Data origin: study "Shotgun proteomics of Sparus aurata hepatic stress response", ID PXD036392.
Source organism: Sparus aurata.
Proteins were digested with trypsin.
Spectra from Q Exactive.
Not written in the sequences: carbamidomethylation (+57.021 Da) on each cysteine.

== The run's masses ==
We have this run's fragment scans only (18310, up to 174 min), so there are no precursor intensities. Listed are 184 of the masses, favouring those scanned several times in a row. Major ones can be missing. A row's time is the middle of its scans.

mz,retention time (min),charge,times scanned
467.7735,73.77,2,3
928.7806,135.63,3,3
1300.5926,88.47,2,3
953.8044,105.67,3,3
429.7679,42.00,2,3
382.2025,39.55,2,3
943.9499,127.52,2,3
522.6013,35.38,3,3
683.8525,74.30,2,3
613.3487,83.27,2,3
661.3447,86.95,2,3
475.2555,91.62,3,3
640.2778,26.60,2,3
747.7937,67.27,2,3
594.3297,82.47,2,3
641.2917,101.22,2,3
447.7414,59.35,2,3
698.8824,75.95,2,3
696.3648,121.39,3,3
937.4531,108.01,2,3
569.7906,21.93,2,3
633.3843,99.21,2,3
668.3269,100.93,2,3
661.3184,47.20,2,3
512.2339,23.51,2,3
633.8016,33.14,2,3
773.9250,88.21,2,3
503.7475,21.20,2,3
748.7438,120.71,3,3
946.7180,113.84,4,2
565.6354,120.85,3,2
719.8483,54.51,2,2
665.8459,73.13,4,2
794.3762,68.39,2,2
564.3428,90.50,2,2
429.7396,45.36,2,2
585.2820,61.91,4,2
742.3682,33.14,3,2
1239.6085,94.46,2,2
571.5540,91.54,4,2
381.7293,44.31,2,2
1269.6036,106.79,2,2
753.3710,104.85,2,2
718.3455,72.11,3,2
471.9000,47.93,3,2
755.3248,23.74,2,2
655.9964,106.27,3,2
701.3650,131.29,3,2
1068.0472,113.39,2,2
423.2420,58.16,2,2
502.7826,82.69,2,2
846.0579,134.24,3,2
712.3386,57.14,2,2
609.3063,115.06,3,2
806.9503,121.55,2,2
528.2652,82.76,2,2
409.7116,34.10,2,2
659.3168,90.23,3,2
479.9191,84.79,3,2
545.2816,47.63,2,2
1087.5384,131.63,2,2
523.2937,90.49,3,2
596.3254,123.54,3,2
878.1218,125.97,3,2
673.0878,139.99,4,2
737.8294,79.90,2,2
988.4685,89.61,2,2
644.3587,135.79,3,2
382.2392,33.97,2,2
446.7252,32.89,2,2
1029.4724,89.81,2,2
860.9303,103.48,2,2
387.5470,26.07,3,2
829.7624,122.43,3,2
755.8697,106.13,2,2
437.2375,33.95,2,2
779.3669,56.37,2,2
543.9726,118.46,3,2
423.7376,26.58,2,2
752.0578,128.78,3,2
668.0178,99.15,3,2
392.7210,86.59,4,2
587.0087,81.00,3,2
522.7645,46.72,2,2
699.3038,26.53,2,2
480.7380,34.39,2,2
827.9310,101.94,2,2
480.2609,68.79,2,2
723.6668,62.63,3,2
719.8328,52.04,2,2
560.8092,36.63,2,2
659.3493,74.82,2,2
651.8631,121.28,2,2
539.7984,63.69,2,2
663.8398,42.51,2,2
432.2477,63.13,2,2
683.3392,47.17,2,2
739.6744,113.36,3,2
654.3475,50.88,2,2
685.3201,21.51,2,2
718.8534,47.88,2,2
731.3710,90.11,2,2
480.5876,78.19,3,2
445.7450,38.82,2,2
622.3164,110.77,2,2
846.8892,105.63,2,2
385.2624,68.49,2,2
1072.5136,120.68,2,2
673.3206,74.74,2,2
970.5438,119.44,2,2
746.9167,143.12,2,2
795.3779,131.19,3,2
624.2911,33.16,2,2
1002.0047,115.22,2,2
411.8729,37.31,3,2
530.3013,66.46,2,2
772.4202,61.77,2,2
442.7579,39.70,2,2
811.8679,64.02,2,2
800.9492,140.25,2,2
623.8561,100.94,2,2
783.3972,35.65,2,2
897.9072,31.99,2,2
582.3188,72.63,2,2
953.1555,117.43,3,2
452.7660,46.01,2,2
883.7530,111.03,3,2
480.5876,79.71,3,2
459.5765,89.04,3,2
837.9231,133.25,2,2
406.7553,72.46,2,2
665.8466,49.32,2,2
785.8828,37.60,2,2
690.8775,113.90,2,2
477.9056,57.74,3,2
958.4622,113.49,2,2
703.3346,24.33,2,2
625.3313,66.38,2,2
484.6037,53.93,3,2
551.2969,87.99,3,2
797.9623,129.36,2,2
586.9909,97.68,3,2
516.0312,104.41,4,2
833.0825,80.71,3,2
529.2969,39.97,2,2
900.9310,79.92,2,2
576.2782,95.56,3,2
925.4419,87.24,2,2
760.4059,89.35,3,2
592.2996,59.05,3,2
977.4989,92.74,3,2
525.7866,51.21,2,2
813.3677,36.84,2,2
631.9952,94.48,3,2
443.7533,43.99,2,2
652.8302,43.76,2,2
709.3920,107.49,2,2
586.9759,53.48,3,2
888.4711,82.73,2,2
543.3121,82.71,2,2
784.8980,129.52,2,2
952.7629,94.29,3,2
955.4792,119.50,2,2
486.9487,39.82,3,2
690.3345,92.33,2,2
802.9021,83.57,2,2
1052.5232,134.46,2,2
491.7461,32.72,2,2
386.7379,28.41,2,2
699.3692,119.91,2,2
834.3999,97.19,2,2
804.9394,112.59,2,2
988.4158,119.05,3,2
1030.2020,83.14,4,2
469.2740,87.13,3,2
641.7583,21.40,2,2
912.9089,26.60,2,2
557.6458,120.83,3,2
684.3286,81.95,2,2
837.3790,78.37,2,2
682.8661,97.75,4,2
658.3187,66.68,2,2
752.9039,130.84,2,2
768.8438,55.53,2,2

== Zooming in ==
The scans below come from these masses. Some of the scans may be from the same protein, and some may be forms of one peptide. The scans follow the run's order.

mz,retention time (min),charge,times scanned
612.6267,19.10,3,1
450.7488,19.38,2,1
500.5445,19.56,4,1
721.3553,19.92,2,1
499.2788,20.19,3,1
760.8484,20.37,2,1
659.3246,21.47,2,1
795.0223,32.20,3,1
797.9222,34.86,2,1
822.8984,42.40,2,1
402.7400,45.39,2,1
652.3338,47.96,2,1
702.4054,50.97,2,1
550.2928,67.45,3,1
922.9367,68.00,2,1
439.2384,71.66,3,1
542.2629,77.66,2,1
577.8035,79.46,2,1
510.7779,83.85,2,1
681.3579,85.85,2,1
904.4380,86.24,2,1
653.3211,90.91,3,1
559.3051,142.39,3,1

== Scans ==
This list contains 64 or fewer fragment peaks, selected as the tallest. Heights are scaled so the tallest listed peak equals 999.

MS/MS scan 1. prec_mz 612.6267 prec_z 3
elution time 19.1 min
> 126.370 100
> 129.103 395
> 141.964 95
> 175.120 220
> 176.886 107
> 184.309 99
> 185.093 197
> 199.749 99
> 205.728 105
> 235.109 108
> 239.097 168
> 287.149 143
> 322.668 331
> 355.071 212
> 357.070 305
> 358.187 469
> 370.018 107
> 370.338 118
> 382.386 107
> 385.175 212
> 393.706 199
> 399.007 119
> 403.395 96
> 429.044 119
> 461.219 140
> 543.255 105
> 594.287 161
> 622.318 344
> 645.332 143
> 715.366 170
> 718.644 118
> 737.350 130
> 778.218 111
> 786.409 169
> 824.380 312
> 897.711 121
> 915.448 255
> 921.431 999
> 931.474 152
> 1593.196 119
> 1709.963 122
Proposed peptide: HQHAVAAAEPSDTSTSAR
Posterior probability: 99%
Lower-ranked matches: none found
Protein: C-Jun-amino-terminal kinase-interacting protein 4 (SPAG9, A0A671VZD7)
Annotated peaks: 175.120 (y(1)) | 185.093 (internal PS) | 287.149 (b(5)²⁺) | 322.668 (b(6)²⁺) | 358.187 (b(7)²⁺) | 385.175 (b(3)-H2O) | 393.706 (b(8)²⁺) | 461.219 (y(9)²⁺) | 622.318 (y(6)) | 715.366 (b(7)) | 737.350 (y(7)) | 786.409 (b(8)) | 824.380 (y(8)) | 915.448 (b(9)) | 921.431 (y(9))

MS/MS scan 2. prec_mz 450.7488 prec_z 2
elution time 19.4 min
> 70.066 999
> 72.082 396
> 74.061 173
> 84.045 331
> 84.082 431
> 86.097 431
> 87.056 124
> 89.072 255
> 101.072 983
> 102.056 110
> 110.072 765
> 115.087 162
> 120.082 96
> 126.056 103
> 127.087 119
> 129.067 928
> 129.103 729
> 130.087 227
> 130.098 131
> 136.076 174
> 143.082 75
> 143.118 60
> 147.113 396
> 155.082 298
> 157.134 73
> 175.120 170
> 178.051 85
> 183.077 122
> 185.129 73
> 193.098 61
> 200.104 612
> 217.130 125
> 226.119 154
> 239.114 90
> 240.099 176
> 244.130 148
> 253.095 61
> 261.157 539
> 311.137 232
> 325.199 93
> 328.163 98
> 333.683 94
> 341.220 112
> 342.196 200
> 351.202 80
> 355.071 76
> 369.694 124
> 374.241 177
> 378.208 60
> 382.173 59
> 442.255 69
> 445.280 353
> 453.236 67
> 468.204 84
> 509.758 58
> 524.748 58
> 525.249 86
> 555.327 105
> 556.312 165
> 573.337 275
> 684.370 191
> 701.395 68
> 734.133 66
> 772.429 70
Proposed peptide: GAAQQALNK
Posterior probability: 99%
Lower-ranked matches: none found
Protein: Fetuin B (LOC115591718, A0A671VS13)
Annotated peaks: 84.045 (imm. Q-NH3) | 84.082 (imm. K-NH3) | 86.097 (imm. L/I) | 87.056 (imm. N) | 101.072 (a(2)) | 115.087 (internal AA-CO) | 129.067 (b(2)) | 129.103 (y(1)-H2O) | 130.087 (y(1)-NH3) | 143.082 (internal AA) | 147.113 (y(1)) | 157.134 (internal AL-CO) | 185.129 (internal AL) | 200.104 (b(3)) | 244.130 (y(2)-NH3) | 261.157 (y(2)) | 311.137 (b(4)-NH3) | 328.163 (b(4)) | 351.202 (y(6)²⁺) | 374.241 (y(3)) | 378.208 (y(7)-NH3²⁺) | 445.280 (y(4)) | 556.312 (y(5)-NH3) | 573.337 (y(5)) | 684.370 (y(6)-NH3) | 701.395 (y(6)) | 772.429 (y(7))

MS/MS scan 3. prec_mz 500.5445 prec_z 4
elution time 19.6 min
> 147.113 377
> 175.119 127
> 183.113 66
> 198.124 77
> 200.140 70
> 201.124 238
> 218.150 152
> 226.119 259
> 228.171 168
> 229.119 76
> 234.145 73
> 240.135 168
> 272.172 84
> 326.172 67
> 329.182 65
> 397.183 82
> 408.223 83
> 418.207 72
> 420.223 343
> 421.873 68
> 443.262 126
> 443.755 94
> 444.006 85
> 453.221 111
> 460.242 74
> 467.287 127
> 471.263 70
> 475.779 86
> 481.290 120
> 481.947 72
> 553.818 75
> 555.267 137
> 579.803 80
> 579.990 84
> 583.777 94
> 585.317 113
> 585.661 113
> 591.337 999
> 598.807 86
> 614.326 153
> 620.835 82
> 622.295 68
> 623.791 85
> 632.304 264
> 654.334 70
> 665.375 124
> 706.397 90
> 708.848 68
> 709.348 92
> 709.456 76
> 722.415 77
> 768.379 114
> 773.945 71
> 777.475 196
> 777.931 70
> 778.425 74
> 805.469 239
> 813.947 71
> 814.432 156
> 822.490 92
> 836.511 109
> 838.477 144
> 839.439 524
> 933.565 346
Proposed peptide: VKPQVRPQVKPQGNPQAK
Posterior probability: 90%
Lower-ranked matches: none found
Protein: WW domain binding protein 4 (wbp4, A0A671V4J7)
Annotated peaks: 147.113 (y(1)) | 198.124 (internal PQ-CO) | 200.140 (y(2)-H2O) | 201.124 (y(2)-NH3) | 218.150 (y(2)) | 226.119 (internal PQ) | 228.171 (b(2)) | 329.182 (y(3)-NH3) | 397.183 (internal PQGN) | 420.223 (y(8)²⁺) | 443.262 (y(4)) | 443.755 (y(16)⁴⁺) | 444.006 (y(16)⁴⁺ M+1) | 467.287 (b(8)²⁺) | 475.779 (y(17)⁴⁺) | 481.290 (internal PQVR) | 591.337 (y(16)³⁺) | 614.326 (y(6)) | 622.295 (internal PQGNPQ) | 706.397 (internal PQVRPQ) | 773.945 (y(14)²⁺) | 839.439 (y(8)) | 933.565 (b(8))

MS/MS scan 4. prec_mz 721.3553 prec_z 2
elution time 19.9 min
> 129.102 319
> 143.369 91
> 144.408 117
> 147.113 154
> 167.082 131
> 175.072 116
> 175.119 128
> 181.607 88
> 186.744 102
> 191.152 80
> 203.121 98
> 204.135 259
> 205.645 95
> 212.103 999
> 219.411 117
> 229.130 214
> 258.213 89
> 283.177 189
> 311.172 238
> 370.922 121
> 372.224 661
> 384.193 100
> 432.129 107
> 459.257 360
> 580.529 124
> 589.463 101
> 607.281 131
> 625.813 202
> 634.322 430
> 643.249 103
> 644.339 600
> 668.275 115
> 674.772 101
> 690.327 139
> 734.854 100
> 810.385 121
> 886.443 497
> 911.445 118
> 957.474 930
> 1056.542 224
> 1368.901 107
Proposed peptide: SSPNVANQGQSPAGK
Posterior probability: 99%
Lower-ranked matches: none found
Protein: Afadin, adherens junction formation factor (AFDN, A0A671V424)
Annotated peaks: 129.102 (y(1)-H2O) | 147.113 (y(1)) | 175.072 (b(2)) | 204.135 (y(2)) | 212.103 (internal PN) | 311.172 (internal PNV) | 372.224 (y(4)) | 459.257 (y(5)) | 625.813 (y(13)-NH3²⁺) | 634.322 (y(13)²⁺) | 644.339 (y(7)) | 886.443 (y(9)) | 957.474 (y(10)) | 1056.542 (y(11))

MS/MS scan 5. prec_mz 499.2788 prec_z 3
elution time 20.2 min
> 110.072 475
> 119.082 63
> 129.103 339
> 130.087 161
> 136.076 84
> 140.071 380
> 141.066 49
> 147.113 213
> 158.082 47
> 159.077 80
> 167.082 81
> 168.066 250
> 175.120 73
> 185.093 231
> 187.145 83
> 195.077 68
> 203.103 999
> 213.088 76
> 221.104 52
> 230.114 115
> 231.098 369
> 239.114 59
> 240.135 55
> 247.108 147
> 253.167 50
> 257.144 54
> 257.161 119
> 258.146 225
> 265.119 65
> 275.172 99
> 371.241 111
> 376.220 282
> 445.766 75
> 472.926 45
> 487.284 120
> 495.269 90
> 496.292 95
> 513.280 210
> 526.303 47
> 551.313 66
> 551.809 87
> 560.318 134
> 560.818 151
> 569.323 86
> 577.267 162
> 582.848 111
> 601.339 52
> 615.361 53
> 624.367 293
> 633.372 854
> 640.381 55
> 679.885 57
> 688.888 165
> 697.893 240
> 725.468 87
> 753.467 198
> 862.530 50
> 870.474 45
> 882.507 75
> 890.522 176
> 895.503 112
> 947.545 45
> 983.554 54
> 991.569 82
Proposed peptide: TETIRPATIHTQK
Posterior probability: 99%
Lower-ranked matches: none found
Protein: Carnitine O-palmitoyltransferase 2, mitochondrial (CPT2, A0A671UYL3)
Annotated peaks: 110.072 (imm. H) | 129.103 (y(1)-H2O) | 130.087 (y(1)-NH3) | 147.113 (y(1)) | 203.103 (a(2)) | 213.088 (b(2)-H2O) | 221.104 (internal HT-H2O) | 230.114 (internal TQ) | 231.098 (b(2)) | 239.114 (internal HT) | 257.144 (y(4)²⁺) | 257.161 (y(2)-H2O) | 258.146 (y(2)-NH3) | 275.172 (y(2)) | 371.241 (internal TIR) | 376.220 (y(3)) | 495.269 (y(4)-H2O) | 513.280 (y(4)) | 526.303 (y(9)²⁺) | 551.809 (b(10)-H2O²⁺) | 582.848 (y(10)²⁺) | 624.367 (y(11)-H2O²⁺) | 633.372 (y(11)²⁺) | 688.888 (y(12)-H2O²⁺) | 697.893 (y(12)²⁺) | 870.474 (b(8)) | 895.503 (y(8)) | 983.554 (b(9))

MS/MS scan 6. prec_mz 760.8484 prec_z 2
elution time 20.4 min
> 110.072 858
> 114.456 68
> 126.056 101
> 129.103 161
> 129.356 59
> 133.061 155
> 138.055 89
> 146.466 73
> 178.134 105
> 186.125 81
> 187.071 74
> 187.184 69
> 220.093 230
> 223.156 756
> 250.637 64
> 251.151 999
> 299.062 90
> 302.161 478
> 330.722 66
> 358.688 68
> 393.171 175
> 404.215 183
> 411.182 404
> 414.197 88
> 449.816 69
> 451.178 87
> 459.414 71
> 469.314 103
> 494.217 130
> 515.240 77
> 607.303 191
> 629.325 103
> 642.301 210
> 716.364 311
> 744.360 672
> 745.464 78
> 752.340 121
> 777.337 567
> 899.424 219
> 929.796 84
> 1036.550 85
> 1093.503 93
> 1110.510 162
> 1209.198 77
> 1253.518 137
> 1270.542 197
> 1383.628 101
Proposed peptide: unknown

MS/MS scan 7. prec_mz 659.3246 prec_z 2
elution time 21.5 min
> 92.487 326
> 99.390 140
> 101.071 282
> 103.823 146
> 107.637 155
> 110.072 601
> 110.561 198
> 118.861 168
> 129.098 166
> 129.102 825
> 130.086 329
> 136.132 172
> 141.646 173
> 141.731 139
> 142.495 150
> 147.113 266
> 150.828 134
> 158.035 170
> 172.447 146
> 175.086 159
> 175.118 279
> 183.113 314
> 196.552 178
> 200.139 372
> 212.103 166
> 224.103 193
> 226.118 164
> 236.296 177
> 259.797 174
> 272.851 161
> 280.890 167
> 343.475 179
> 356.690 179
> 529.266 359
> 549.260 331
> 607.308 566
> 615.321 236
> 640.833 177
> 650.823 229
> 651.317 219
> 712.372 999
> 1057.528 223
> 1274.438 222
Proposed peptide: no peptide assigned

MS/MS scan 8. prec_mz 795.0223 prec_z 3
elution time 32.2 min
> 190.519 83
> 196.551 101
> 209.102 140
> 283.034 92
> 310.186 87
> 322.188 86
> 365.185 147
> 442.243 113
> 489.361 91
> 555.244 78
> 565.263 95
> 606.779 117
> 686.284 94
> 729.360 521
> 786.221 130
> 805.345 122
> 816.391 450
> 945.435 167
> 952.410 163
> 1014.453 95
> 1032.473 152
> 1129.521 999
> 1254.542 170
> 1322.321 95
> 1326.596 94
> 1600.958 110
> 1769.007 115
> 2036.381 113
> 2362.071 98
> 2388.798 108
Proposed peptide: HAASSYSTFSNTPSESPGNSQAR
Posterior probability: 90%
Lower-ranked matches: none found
Protein: STRA6-like (stra6l, A0A671UW95)
Annotated peaks: 209.102 (b(2)) | 365.185 (y(7)²⁺) | 565.263 (y(11)²⁺) | 606.779 (y(12)-H2O²⁺) | 686.284 (b(7)-H2O) | 729.360 (y(7)) | 805.345 (b(8)) | 816.391 (y(8)) | 945.435 (y(9)) | 952.410 (b(9)) | 1014.453 (y(10)-H2O) | 1032.473 (y(10)) | 1129.521 (y(11)) | 1254.542 (b(12)) | 1326.596 (y(13)-H2O)

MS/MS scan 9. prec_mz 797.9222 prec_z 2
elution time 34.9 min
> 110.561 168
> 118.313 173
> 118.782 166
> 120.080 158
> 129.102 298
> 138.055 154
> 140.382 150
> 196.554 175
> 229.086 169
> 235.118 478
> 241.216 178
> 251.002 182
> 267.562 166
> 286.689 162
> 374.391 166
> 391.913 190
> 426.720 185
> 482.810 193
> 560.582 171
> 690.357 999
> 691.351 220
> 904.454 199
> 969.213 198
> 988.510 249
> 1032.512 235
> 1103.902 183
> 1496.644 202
Proposed peptide: SKPHIQVDIGGGQMK
Posterior probability: 60%
Lower-ranked matches: none of these - 40%
Protein: Endoplasmic reticulum chaperone BIP (HSPA5, A0A671V0X6), if the peptide is right
Annotated peaks: 129.102 (y(1)-H2O) | 690.357 (y(7)) | 904.454 (y(9)) | 1032.512 (y(10))

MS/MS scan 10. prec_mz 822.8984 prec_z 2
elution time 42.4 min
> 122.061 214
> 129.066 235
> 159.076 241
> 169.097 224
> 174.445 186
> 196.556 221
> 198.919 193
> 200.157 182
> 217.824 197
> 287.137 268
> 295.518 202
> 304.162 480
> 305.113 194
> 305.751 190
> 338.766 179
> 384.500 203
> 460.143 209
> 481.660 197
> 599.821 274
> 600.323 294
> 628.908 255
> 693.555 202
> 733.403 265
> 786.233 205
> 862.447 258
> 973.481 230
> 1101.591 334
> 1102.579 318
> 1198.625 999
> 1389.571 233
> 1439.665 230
Proposed peptide: SAQCPPAAEGTSLVEK
Posterior probability: 90%
Lower-ranked matches: none found
Protein: Fetuin B (LOC115591718, A0A671VS13)
Annotated peaks: 159.076 (b(2)) | 287.137 (b(3)) | 599.821 (y(12)²⁺) | 600.323 (y(12)²⁺ M+1) | 733.403 (y(7)) | 862.447 (y(8)) | 1101.591 (y(11)) | 1198.625 (y(12))

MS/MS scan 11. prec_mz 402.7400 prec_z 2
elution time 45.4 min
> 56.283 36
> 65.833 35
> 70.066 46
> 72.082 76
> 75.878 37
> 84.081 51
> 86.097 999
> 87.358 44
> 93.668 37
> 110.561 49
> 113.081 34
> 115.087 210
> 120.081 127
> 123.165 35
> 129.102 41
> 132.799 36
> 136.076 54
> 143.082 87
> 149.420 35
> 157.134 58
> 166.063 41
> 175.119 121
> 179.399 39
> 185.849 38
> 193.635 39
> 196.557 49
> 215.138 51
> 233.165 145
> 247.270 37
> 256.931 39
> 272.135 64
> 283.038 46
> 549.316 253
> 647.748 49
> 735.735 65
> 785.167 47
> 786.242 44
Proposed peptide: AAIFINR
Posterior probability: 65%
Lower-ranked matches: none of these - 35%
Protein: Fetuin B (LOC115591718, A0A671VS13), if the peptide is right
Annotated peaks: 86.097 (imm. L/I) | 115.087 (a(2)) | 120.081 (imm. F) | 143.082 (b(2)) | 175.119 (y(1)) | 272.135 (y(2)-NH3) | 549.316 (y(4))

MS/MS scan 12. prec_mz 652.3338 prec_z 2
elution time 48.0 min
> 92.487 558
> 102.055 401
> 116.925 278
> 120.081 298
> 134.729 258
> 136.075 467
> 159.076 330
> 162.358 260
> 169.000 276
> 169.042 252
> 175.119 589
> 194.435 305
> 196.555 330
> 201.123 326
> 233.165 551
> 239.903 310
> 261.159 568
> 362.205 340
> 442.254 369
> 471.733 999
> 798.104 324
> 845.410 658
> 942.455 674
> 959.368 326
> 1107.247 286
Proposed peptide: LFTPGEEQQVR
Posterior probability: 70%
Lower-ranked matches: none of these - 30%
Protein: PALM2 and AKAP2 fusion (A0A671WBV5), if the peptide is right
Annotated peaks: 102.055 (imm. E) | 120.081 (imm. F) | 175.119 (y(1)) | 233.165 (a(2)) | 261.159 (b(2)) | 362.205 (b(3)) | 471.733 (y(8)²⁺) | 845.410 (y(7)) | 942.455 (y(8))

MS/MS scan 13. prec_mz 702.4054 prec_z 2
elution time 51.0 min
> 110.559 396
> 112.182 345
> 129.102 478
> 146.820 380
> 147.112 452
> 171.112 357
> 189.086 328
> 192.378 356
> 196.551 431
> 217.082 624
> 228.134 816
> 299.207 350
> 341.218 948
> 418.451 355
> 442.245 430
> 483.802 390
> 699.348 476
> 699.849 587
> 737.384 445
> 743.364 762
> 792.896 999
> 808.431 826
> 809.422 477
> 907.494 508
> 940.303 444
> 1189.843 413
Proposed peptide: VAGVAVVAPNANPPK
Posterior probability: 99%
Lower-ranked matches: none found
Protein: Nicastrin (NCSTN, A0A671W3H6)
Annotated peaks: 129.102 (y(1)-H2O) | 147.112 (y(1)) | 171.112 (b(2)) | 228.134 (b(3)) | 341.218 (y(3)) | 737.384 (y(7)) | 808.431 (y(8)) | 907.494 (y(9))

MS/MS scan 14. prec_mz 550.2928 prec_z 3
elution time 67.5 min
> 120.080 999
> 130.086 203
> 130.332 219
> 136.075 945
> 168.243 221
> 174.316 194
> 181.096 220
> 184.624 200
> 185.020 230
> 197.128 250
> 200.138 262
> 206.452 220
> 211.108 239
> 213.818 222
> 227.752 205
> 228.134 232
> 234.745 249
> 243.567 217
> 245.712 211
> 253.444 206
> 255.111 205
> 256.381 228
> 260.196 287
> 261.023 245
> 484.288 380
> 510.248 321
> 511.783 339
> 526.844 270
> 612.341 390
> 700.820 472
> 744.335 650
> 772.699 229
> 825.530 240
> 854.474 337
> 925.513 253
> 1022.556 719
Proposed peptide: DGNLVQPAEIQSHLK
Posterior probability: 90%
Lower-ranked matches: none found
Protein: Carnitine O-palmitoyltransferase 2, mitochondrial (CPT2, A0A671UYL3)
Annotated peaks: 130.086 (y(1)-NH3) | 260.196 (y(2)) | 484.288 (y(4)) | 511.783 (y(9)²⁺) | 612.341 (y(5)) | 854.474 (y(7)) | 925.513 (y(8)) | 1022.556 (y(9))

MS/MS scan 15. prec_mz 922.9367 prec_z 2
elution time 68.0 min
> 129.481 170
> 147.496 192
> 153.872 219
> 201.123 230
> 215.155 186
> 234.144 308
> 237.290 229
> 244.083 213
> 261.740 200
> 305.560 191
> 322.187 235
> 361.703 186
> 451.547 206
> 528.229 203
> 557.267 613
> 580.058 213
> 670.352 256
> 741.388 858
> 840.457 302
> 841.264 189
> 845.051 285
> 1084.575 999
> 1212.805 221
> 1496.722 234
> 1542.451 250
Proposed peptide: ISNSDEDPFVAIHADSK
Posterior probability: 99%
Lower-ranked matches: none found
Protein: Alpha-amylase (LOC115571918, A0A671YDE8)
Annotated peaks: 201.123 (b(2)) | 234.144 (y(2)) | 322.187 (internal AIH) | 557.267 (y(5)) | 670.352 (y(6)) | 741.388 (y(7)) | 840.457 (y(8)) | 1084.575 (y(10))

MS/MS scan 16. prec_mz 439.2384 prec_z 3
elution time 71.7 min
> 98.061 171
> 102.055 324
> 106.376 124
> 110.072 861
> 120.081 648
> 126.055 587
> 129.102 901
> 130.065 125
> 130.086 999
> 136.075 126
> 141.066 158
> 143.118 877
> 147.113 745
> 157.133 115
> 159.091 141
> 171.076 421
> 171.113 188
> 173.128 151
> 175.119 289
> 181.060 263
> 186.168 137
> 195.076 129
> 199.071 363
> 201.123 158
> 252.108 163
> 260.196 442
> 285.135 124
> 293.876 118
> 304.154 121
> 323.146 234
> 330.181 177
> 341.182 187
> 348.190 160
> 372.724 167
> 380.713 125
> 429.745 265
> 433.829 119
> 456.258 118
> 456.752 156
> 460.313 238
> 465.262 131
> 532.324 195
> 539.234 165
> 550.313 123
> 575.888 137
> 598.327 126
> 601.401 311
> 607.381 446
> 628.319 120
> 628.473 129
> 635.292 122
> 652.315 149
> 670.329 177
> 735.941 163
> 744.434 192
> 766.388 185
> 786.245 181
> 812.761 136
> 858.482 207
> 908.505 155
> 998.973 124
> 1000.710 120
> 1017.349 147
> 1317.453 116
Proposed peptide: ESGLANHFSLLK
Posterior probability: 99%
Lower-ranked matches: none found
Protein: Fetuin B (LOC115591718, A0A671VS13)
Annotated peaks: 102.055 (a(1)) | 110.072 (imm. H) | 120.081 (imm. F) | 129.102 (y(1)-H2O) | 130.086 (y(1)-NH3) | 143.118 (internal GL-CO) | 147.113 (y(1)) | 171.113 (internal GL) | 173.128 (internal SL-CO) | 199.071 (b(2)-H2O) | 201.123 (internal SL) | 252.108 (internal NH) | 260.196 (y(2)) | 285.135 (internal HF) | 323.146 (internal ANH) | 330.181 (internal FSL-H2O) | 348.190 (internal FSL) | 372.724 (y(6)²⁺) | 429.745 (y(7)²⁺) | 456.258 (y(8)-H2O²⁺) | 456.752 (y(8)-NH3²⁺) | 460.313 (y(4)) | 465.262 (y(8)²⁺) | 550.313 (y(10)²⁺) | 607.381 (y(5)) | 744.434 (y(6)) | 858.482 (y(7))

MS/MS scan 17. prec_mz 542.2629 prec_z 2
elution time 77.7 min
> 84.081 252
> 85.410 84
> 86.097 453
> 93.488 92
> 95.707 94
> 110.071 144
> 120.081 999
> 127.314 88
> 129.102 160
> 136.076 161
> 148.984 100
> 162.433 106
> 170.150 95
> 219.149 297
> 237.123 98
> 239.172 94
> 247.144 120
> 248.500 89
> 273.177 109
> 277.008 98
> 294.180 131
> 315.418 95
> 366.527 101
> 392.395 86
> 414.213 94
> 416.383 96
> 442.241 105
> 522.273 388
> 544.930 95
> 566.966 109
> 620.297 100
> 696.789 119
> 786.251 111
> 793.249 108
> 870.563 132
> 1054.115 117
Proposed peptide: VFAEDPMFK
Posterior probability: 90%
Lower-ranked matches: none found
Protein: Fetuin B (LOC115591718, A0A671VS13)
Annotated peaks: 84.081 (imm. K-NH3) | 120.081 (imm. F) | 129.102 (y(1)-H2O) | 219.149 (a(2)) | 247.144 (b(2)) | 294.180 (y(2)) | 522.273 (y(4))

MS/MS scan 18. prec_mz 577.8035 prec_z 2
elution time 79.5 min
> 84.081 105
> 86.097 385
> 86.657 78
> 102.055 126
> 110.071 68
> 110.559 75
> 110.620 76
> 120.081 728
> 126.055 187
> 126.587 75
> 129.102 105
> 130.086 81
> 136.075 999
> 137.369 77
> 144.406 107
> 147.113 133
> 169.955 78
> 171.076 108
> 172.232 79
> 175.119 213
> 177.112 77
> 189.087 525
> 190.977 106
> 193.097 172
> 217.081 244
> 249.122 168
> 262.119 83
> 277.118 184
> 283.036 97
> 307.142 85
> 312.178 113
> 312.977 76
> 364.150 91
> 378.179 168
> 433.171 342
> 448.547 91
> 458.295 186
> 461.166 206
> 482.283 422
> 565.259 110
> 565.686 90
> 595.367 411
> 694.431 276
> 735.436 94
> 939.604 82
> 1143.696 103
Proposed peptide: [Gln->pyro-Glu]-QEGYVLGLHR
Posterior probability: 95%
Lower-ranked matches: none found
Protein: Fetuin B (LOC115591718, A0A671VS13)
Annotated peaks: 86.097 (imm. L/I) | 102.055 (imm. E) | 110.071 (imm. H) | 136.075 (imm. Y) | 175.119 (y(1)) | 312.178 (y(2)) | 433.171 (a(4)) | 461.166 (b(4)) | 482.283 (y(4)) | 595.367 (y(5)) | 694.431 (y(6))

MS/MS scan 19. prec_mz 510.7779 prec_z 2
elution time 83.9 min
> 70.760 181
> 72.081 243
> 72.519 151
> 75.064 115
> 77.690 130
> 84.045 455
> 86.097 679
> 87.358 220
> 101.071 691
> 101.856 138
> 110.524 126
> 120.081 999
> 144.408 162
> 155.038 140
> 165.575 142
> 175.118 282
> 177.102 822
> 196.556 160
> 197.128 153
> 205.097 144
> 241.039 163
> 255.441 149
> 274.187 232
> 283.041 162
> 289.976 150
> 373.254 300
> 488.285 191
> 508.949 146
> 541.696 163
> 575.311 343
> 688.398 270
Proposed peptide: GFQLSDVVR
Posterior probability: 99%
Lower-ranked matches: none found
Protein: allantoinase (zgc:103559, A0A671VRV0)
Annotated peaks: 72.081 (imm. V) | 84.045 (imm. Q-NH3) | 86.097 (imm. L/I) | 101.071 (imm. Q) | 120.081 (imm. F) | 175.118 (y(1)) | 177.102 (a(2)) | 205.097 (b(2)) | 274.187 (y(2)) | 373.254 (y(3)) | 488.285 (y(4)) | 575.311 (y(5)) | 688.398 (y(6))

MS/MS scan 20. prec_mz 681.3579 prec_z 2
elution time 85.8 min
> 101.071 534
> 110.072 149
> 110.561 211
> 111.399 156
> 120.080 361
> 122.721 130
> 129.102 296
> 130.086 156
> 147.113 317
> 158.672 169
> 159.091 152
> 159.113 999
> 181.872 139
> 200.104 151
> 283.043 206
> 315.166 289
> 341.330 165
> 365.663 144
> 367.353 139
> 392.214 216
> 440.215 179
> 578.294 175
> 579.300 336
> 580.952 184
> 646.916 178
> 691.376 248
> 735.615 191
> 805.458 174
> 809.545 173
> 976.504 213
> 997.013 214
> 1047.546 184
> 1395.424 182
Proposed peptide: SVQADGLLWGTSK
Posterior probability: 99%
Lower-ranked matches: none found
Protein: Eukaryotic translation elongation factor 1 delta b (guanine nucleotide exchange protein) (EEF1D, A0A671VTI6)
Annotated peaks: 101.071 (imm. Q) | 129.102 (y(1)-H2O) | 130.086 (y(1)-NH3) | 147.113 (y(1)) | 159.091 (imm. W) | 159.113 (a(2)) | 200.104 (internal QA) | 315.166 (b(3)) | 392.214 (y(4)) | 578.294 (y(5)) | 579.300 (y(11)-H2O²⁺) | 691.376 (y(6)) | 976.504 (y(9)) | 1047.546 (y(10))

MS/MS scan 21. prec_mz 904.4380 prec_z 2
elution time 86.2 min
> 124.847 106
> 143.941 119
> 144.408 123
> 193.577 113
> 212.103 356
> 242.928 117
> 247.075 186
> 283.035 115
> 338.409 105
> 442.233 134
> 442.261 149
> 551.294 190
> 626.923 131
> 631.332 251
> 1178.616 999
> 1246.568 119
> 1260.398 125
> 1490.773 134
Proposed peptide: DMAPNTPSTTQIFATGR
Posterior probability: 90%
Lower-ranked matches: none found
Protein: Complement C3-like (LOC115582857, A0A671YR33)
Annotated peaks: 212.103 (internal PN) | 247.075 (b(2)) | 551.294 (y(5)) | 631.332 (y(12)-H2O²⁺) | 1178.616 (y(11)) | 1490.773 (y(14))

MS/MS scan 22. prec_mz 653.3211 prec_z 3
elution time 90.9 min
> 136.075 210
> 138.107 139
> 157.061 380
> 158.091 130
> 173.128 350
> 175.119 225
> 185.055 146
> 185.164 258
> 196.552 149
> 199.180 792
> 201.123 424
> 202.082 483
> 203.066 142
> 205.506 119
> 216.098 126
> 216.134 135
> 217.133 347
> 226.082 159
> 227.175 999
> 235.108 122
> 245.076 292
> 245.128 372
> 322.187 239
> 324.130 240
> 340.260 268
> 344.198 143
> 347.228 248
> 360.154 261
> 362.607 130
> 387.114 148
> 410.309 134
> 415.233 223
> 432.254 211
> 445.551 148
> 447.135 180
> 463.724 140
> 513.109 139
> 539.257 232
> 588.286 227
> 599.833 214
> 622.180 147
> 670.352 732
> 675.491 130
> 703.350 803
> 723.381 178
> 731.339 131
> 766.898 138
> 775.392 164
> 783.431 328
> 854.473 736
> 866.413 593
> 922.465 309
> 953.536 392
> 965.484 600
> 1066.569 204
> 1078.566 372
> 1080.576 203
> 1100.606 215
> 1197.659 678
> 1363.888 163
Compared with scan 15, the neutral mass is about 113.08 Da heavier. The peaks in common include that scan's b(2). Moved by the same mass: scan 15's y(2) to 347.228 (y(3) here), y(5) to 670.352 (y(6) here), y(6) to 783.431 (y(7) here), y(7) to 854.473 (y(8) here), y(8) to 953.536 (y(9) here).
Proposed peptide: ISNSDEDPFVAIHADSKL
Posterior probability: 90%
Lower-ranked matches: none found
Protein: Alpha-amylase (LOC115571918, A0A671YDE8)
Annotated peaks: 173.128 (a(2)) | 201.123 (b(2)) | 322.187 (internal AIH) | 324.130 (internal HAD) | 344.198 (internal PFV) | 347.228 (y(3)) | 360.154 (internal DPF) | 415.233 (internal PFVA) | 447.135 (internal SDED) | 670.352 (y(6)) | 783.431 (y(7)) | 854.473 (y(8)) | 953.536 (y(9)) | 1100.606 (y(10)) | 1197.659 (y(11))

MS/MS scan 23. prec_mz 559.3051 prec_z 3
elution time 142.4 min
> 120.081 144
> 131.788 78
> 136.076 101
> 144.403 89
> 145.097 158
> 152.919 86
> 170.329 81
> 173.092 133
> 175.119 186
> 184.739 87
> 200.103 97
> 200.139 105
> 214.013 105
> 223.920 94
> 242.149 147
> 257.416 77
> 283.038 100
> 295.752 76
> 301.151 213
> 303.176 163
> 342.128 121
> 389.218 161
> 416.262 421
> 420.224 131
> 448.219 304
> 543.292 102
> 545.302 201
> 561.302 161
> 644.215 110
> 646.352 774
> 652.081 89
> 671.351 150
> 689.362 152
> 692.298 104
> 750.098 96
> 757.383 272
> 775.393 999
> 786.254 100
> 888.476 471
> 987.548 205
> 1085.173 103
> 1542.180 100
Proposed peptide: TAQFIQVIETELQR
Posterior probability: 99%
Lower-ranked matches: none found
Protein: phosphoethanolamine N-methyltransferase (pmt, A0A671VYI3)
Annotated peaks: 120.081 (imm. F) | 145.097 (a(2)) | 173.092 (b(2)) | 175.119 (y(1)) | 200.103 (internal AQ) | 242.149 (internal IQ) | 301.151 (b(3)) | 303.176 (y(2)) | 389.218 (internal QFI) | 416.262 (y(3)) | 420.224 (a(4)) | 448.219 (b(4)) | 543.292 (b(5)-H2O) | 545.302 (y(4)) | 561.302 (b(5)) | 646.352 (y(5)) | 671.351 (b(6)-H2O) | 689.362 (b(6)) | 757.383 (y(6)-H2O) | 775.393 (y(6)) | 888.476 (y(7)) | 987.548 (y(8))

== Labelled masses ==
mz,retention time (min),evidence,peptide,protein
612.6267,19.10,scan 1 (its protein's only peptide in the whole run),HQHAVAAAEPSDTSTSAR,SPAG9 (rests on one peptide)
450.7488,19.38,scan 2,GAAQQALNK,Fetuin B (A0A671VS13)
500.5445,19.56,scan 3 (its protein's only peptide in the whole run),VKPQVRPQVKPQGNPQAK,wbp4 (rests on one peptide)
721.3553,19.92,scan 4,SSPNVANQGQSPAGK,AFDN
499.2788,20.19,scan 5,TETIRPATIHTQK,CPT2
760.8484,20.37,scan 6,not assigned,-
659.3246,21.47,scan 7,not assigned,-
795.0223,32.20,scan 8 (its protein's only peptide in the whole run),HAASSYSTFSNTPSESPGNSQAR,stra6l (rests on one peptide)
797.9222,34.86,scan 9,SKPHIQVDIGGGQMK (uncertain),"HSPA5, if the peptide is right"
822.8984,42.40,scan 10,SAQCPPAAEGTSLVEK,Fetuin B (A0A671VS13)
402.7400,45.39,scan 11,AAIFINR (uncertain),"Fetuin B (A0A671VS13), if the peptide is right"
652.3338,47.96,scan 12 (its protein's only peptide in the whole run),LFTPGEEQQVR (uncertain),"PALM2 and AKAP2 fusion (A0A671WBV5), if the peptide is right (rests on one peptide)"
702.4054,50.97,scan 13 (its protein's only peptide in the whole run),VAGVAVVAPNANPPK,NCSTN (rests on one peptide)
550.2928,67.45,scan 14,DGNLVQPAEIQSHLK,CPT2
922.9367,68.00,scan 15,ISNSDEDPFVAIHADSK,Alpha-amylase (A0A671YDE8)
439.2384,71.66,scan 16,ESGLANHFSLLK,Fetuin B (A0A671VS13)
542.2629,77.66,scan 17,VFAEDPMFK,Fetuin B (A0A671VS13)
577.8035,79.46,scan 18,[Gln->pyro-Glu]-QEGYVLGLHR,Fetuin B (A0A671VS13)
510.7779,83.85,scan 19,GFQLSDVVR,allantoinase (A0A671VRV0)
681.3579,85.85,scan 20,SVQADGLLWGTSK,EEF1D
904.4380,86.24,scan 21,DMAPNTPSTTQIFATGR,Complement C3-like (A0A671YR33)
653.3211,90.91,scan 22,ISNSDEDPFVAIHADSKL,Alpha-amylase (A0A671YDE8)
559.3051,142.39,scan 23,TAQFIQVIETELQR,pmt

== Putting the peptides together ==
- Scans 2, 10, 16, 17 and 18: 5 peptides of Fetuin B (LOC115591718, A0A671VS13). These scans cover residues 123-131, 137-146, 260-271 and 565-589 of its 592 residues. Scan 11 may belong here too.
- Scans 5 and 14: 2 peptides of Carnitine O-palmitoyltransferase 2, mitochondrial (CPT2, A0A671UYL3). These scans cover residues 270-284 and 509-521 of its 667 residues.
- Scans 15 and 22: 2 peptides of Alpha-amylase (LOC115571918, A0A671YDE8). These scans cover residues 517-534 of its 534 residues.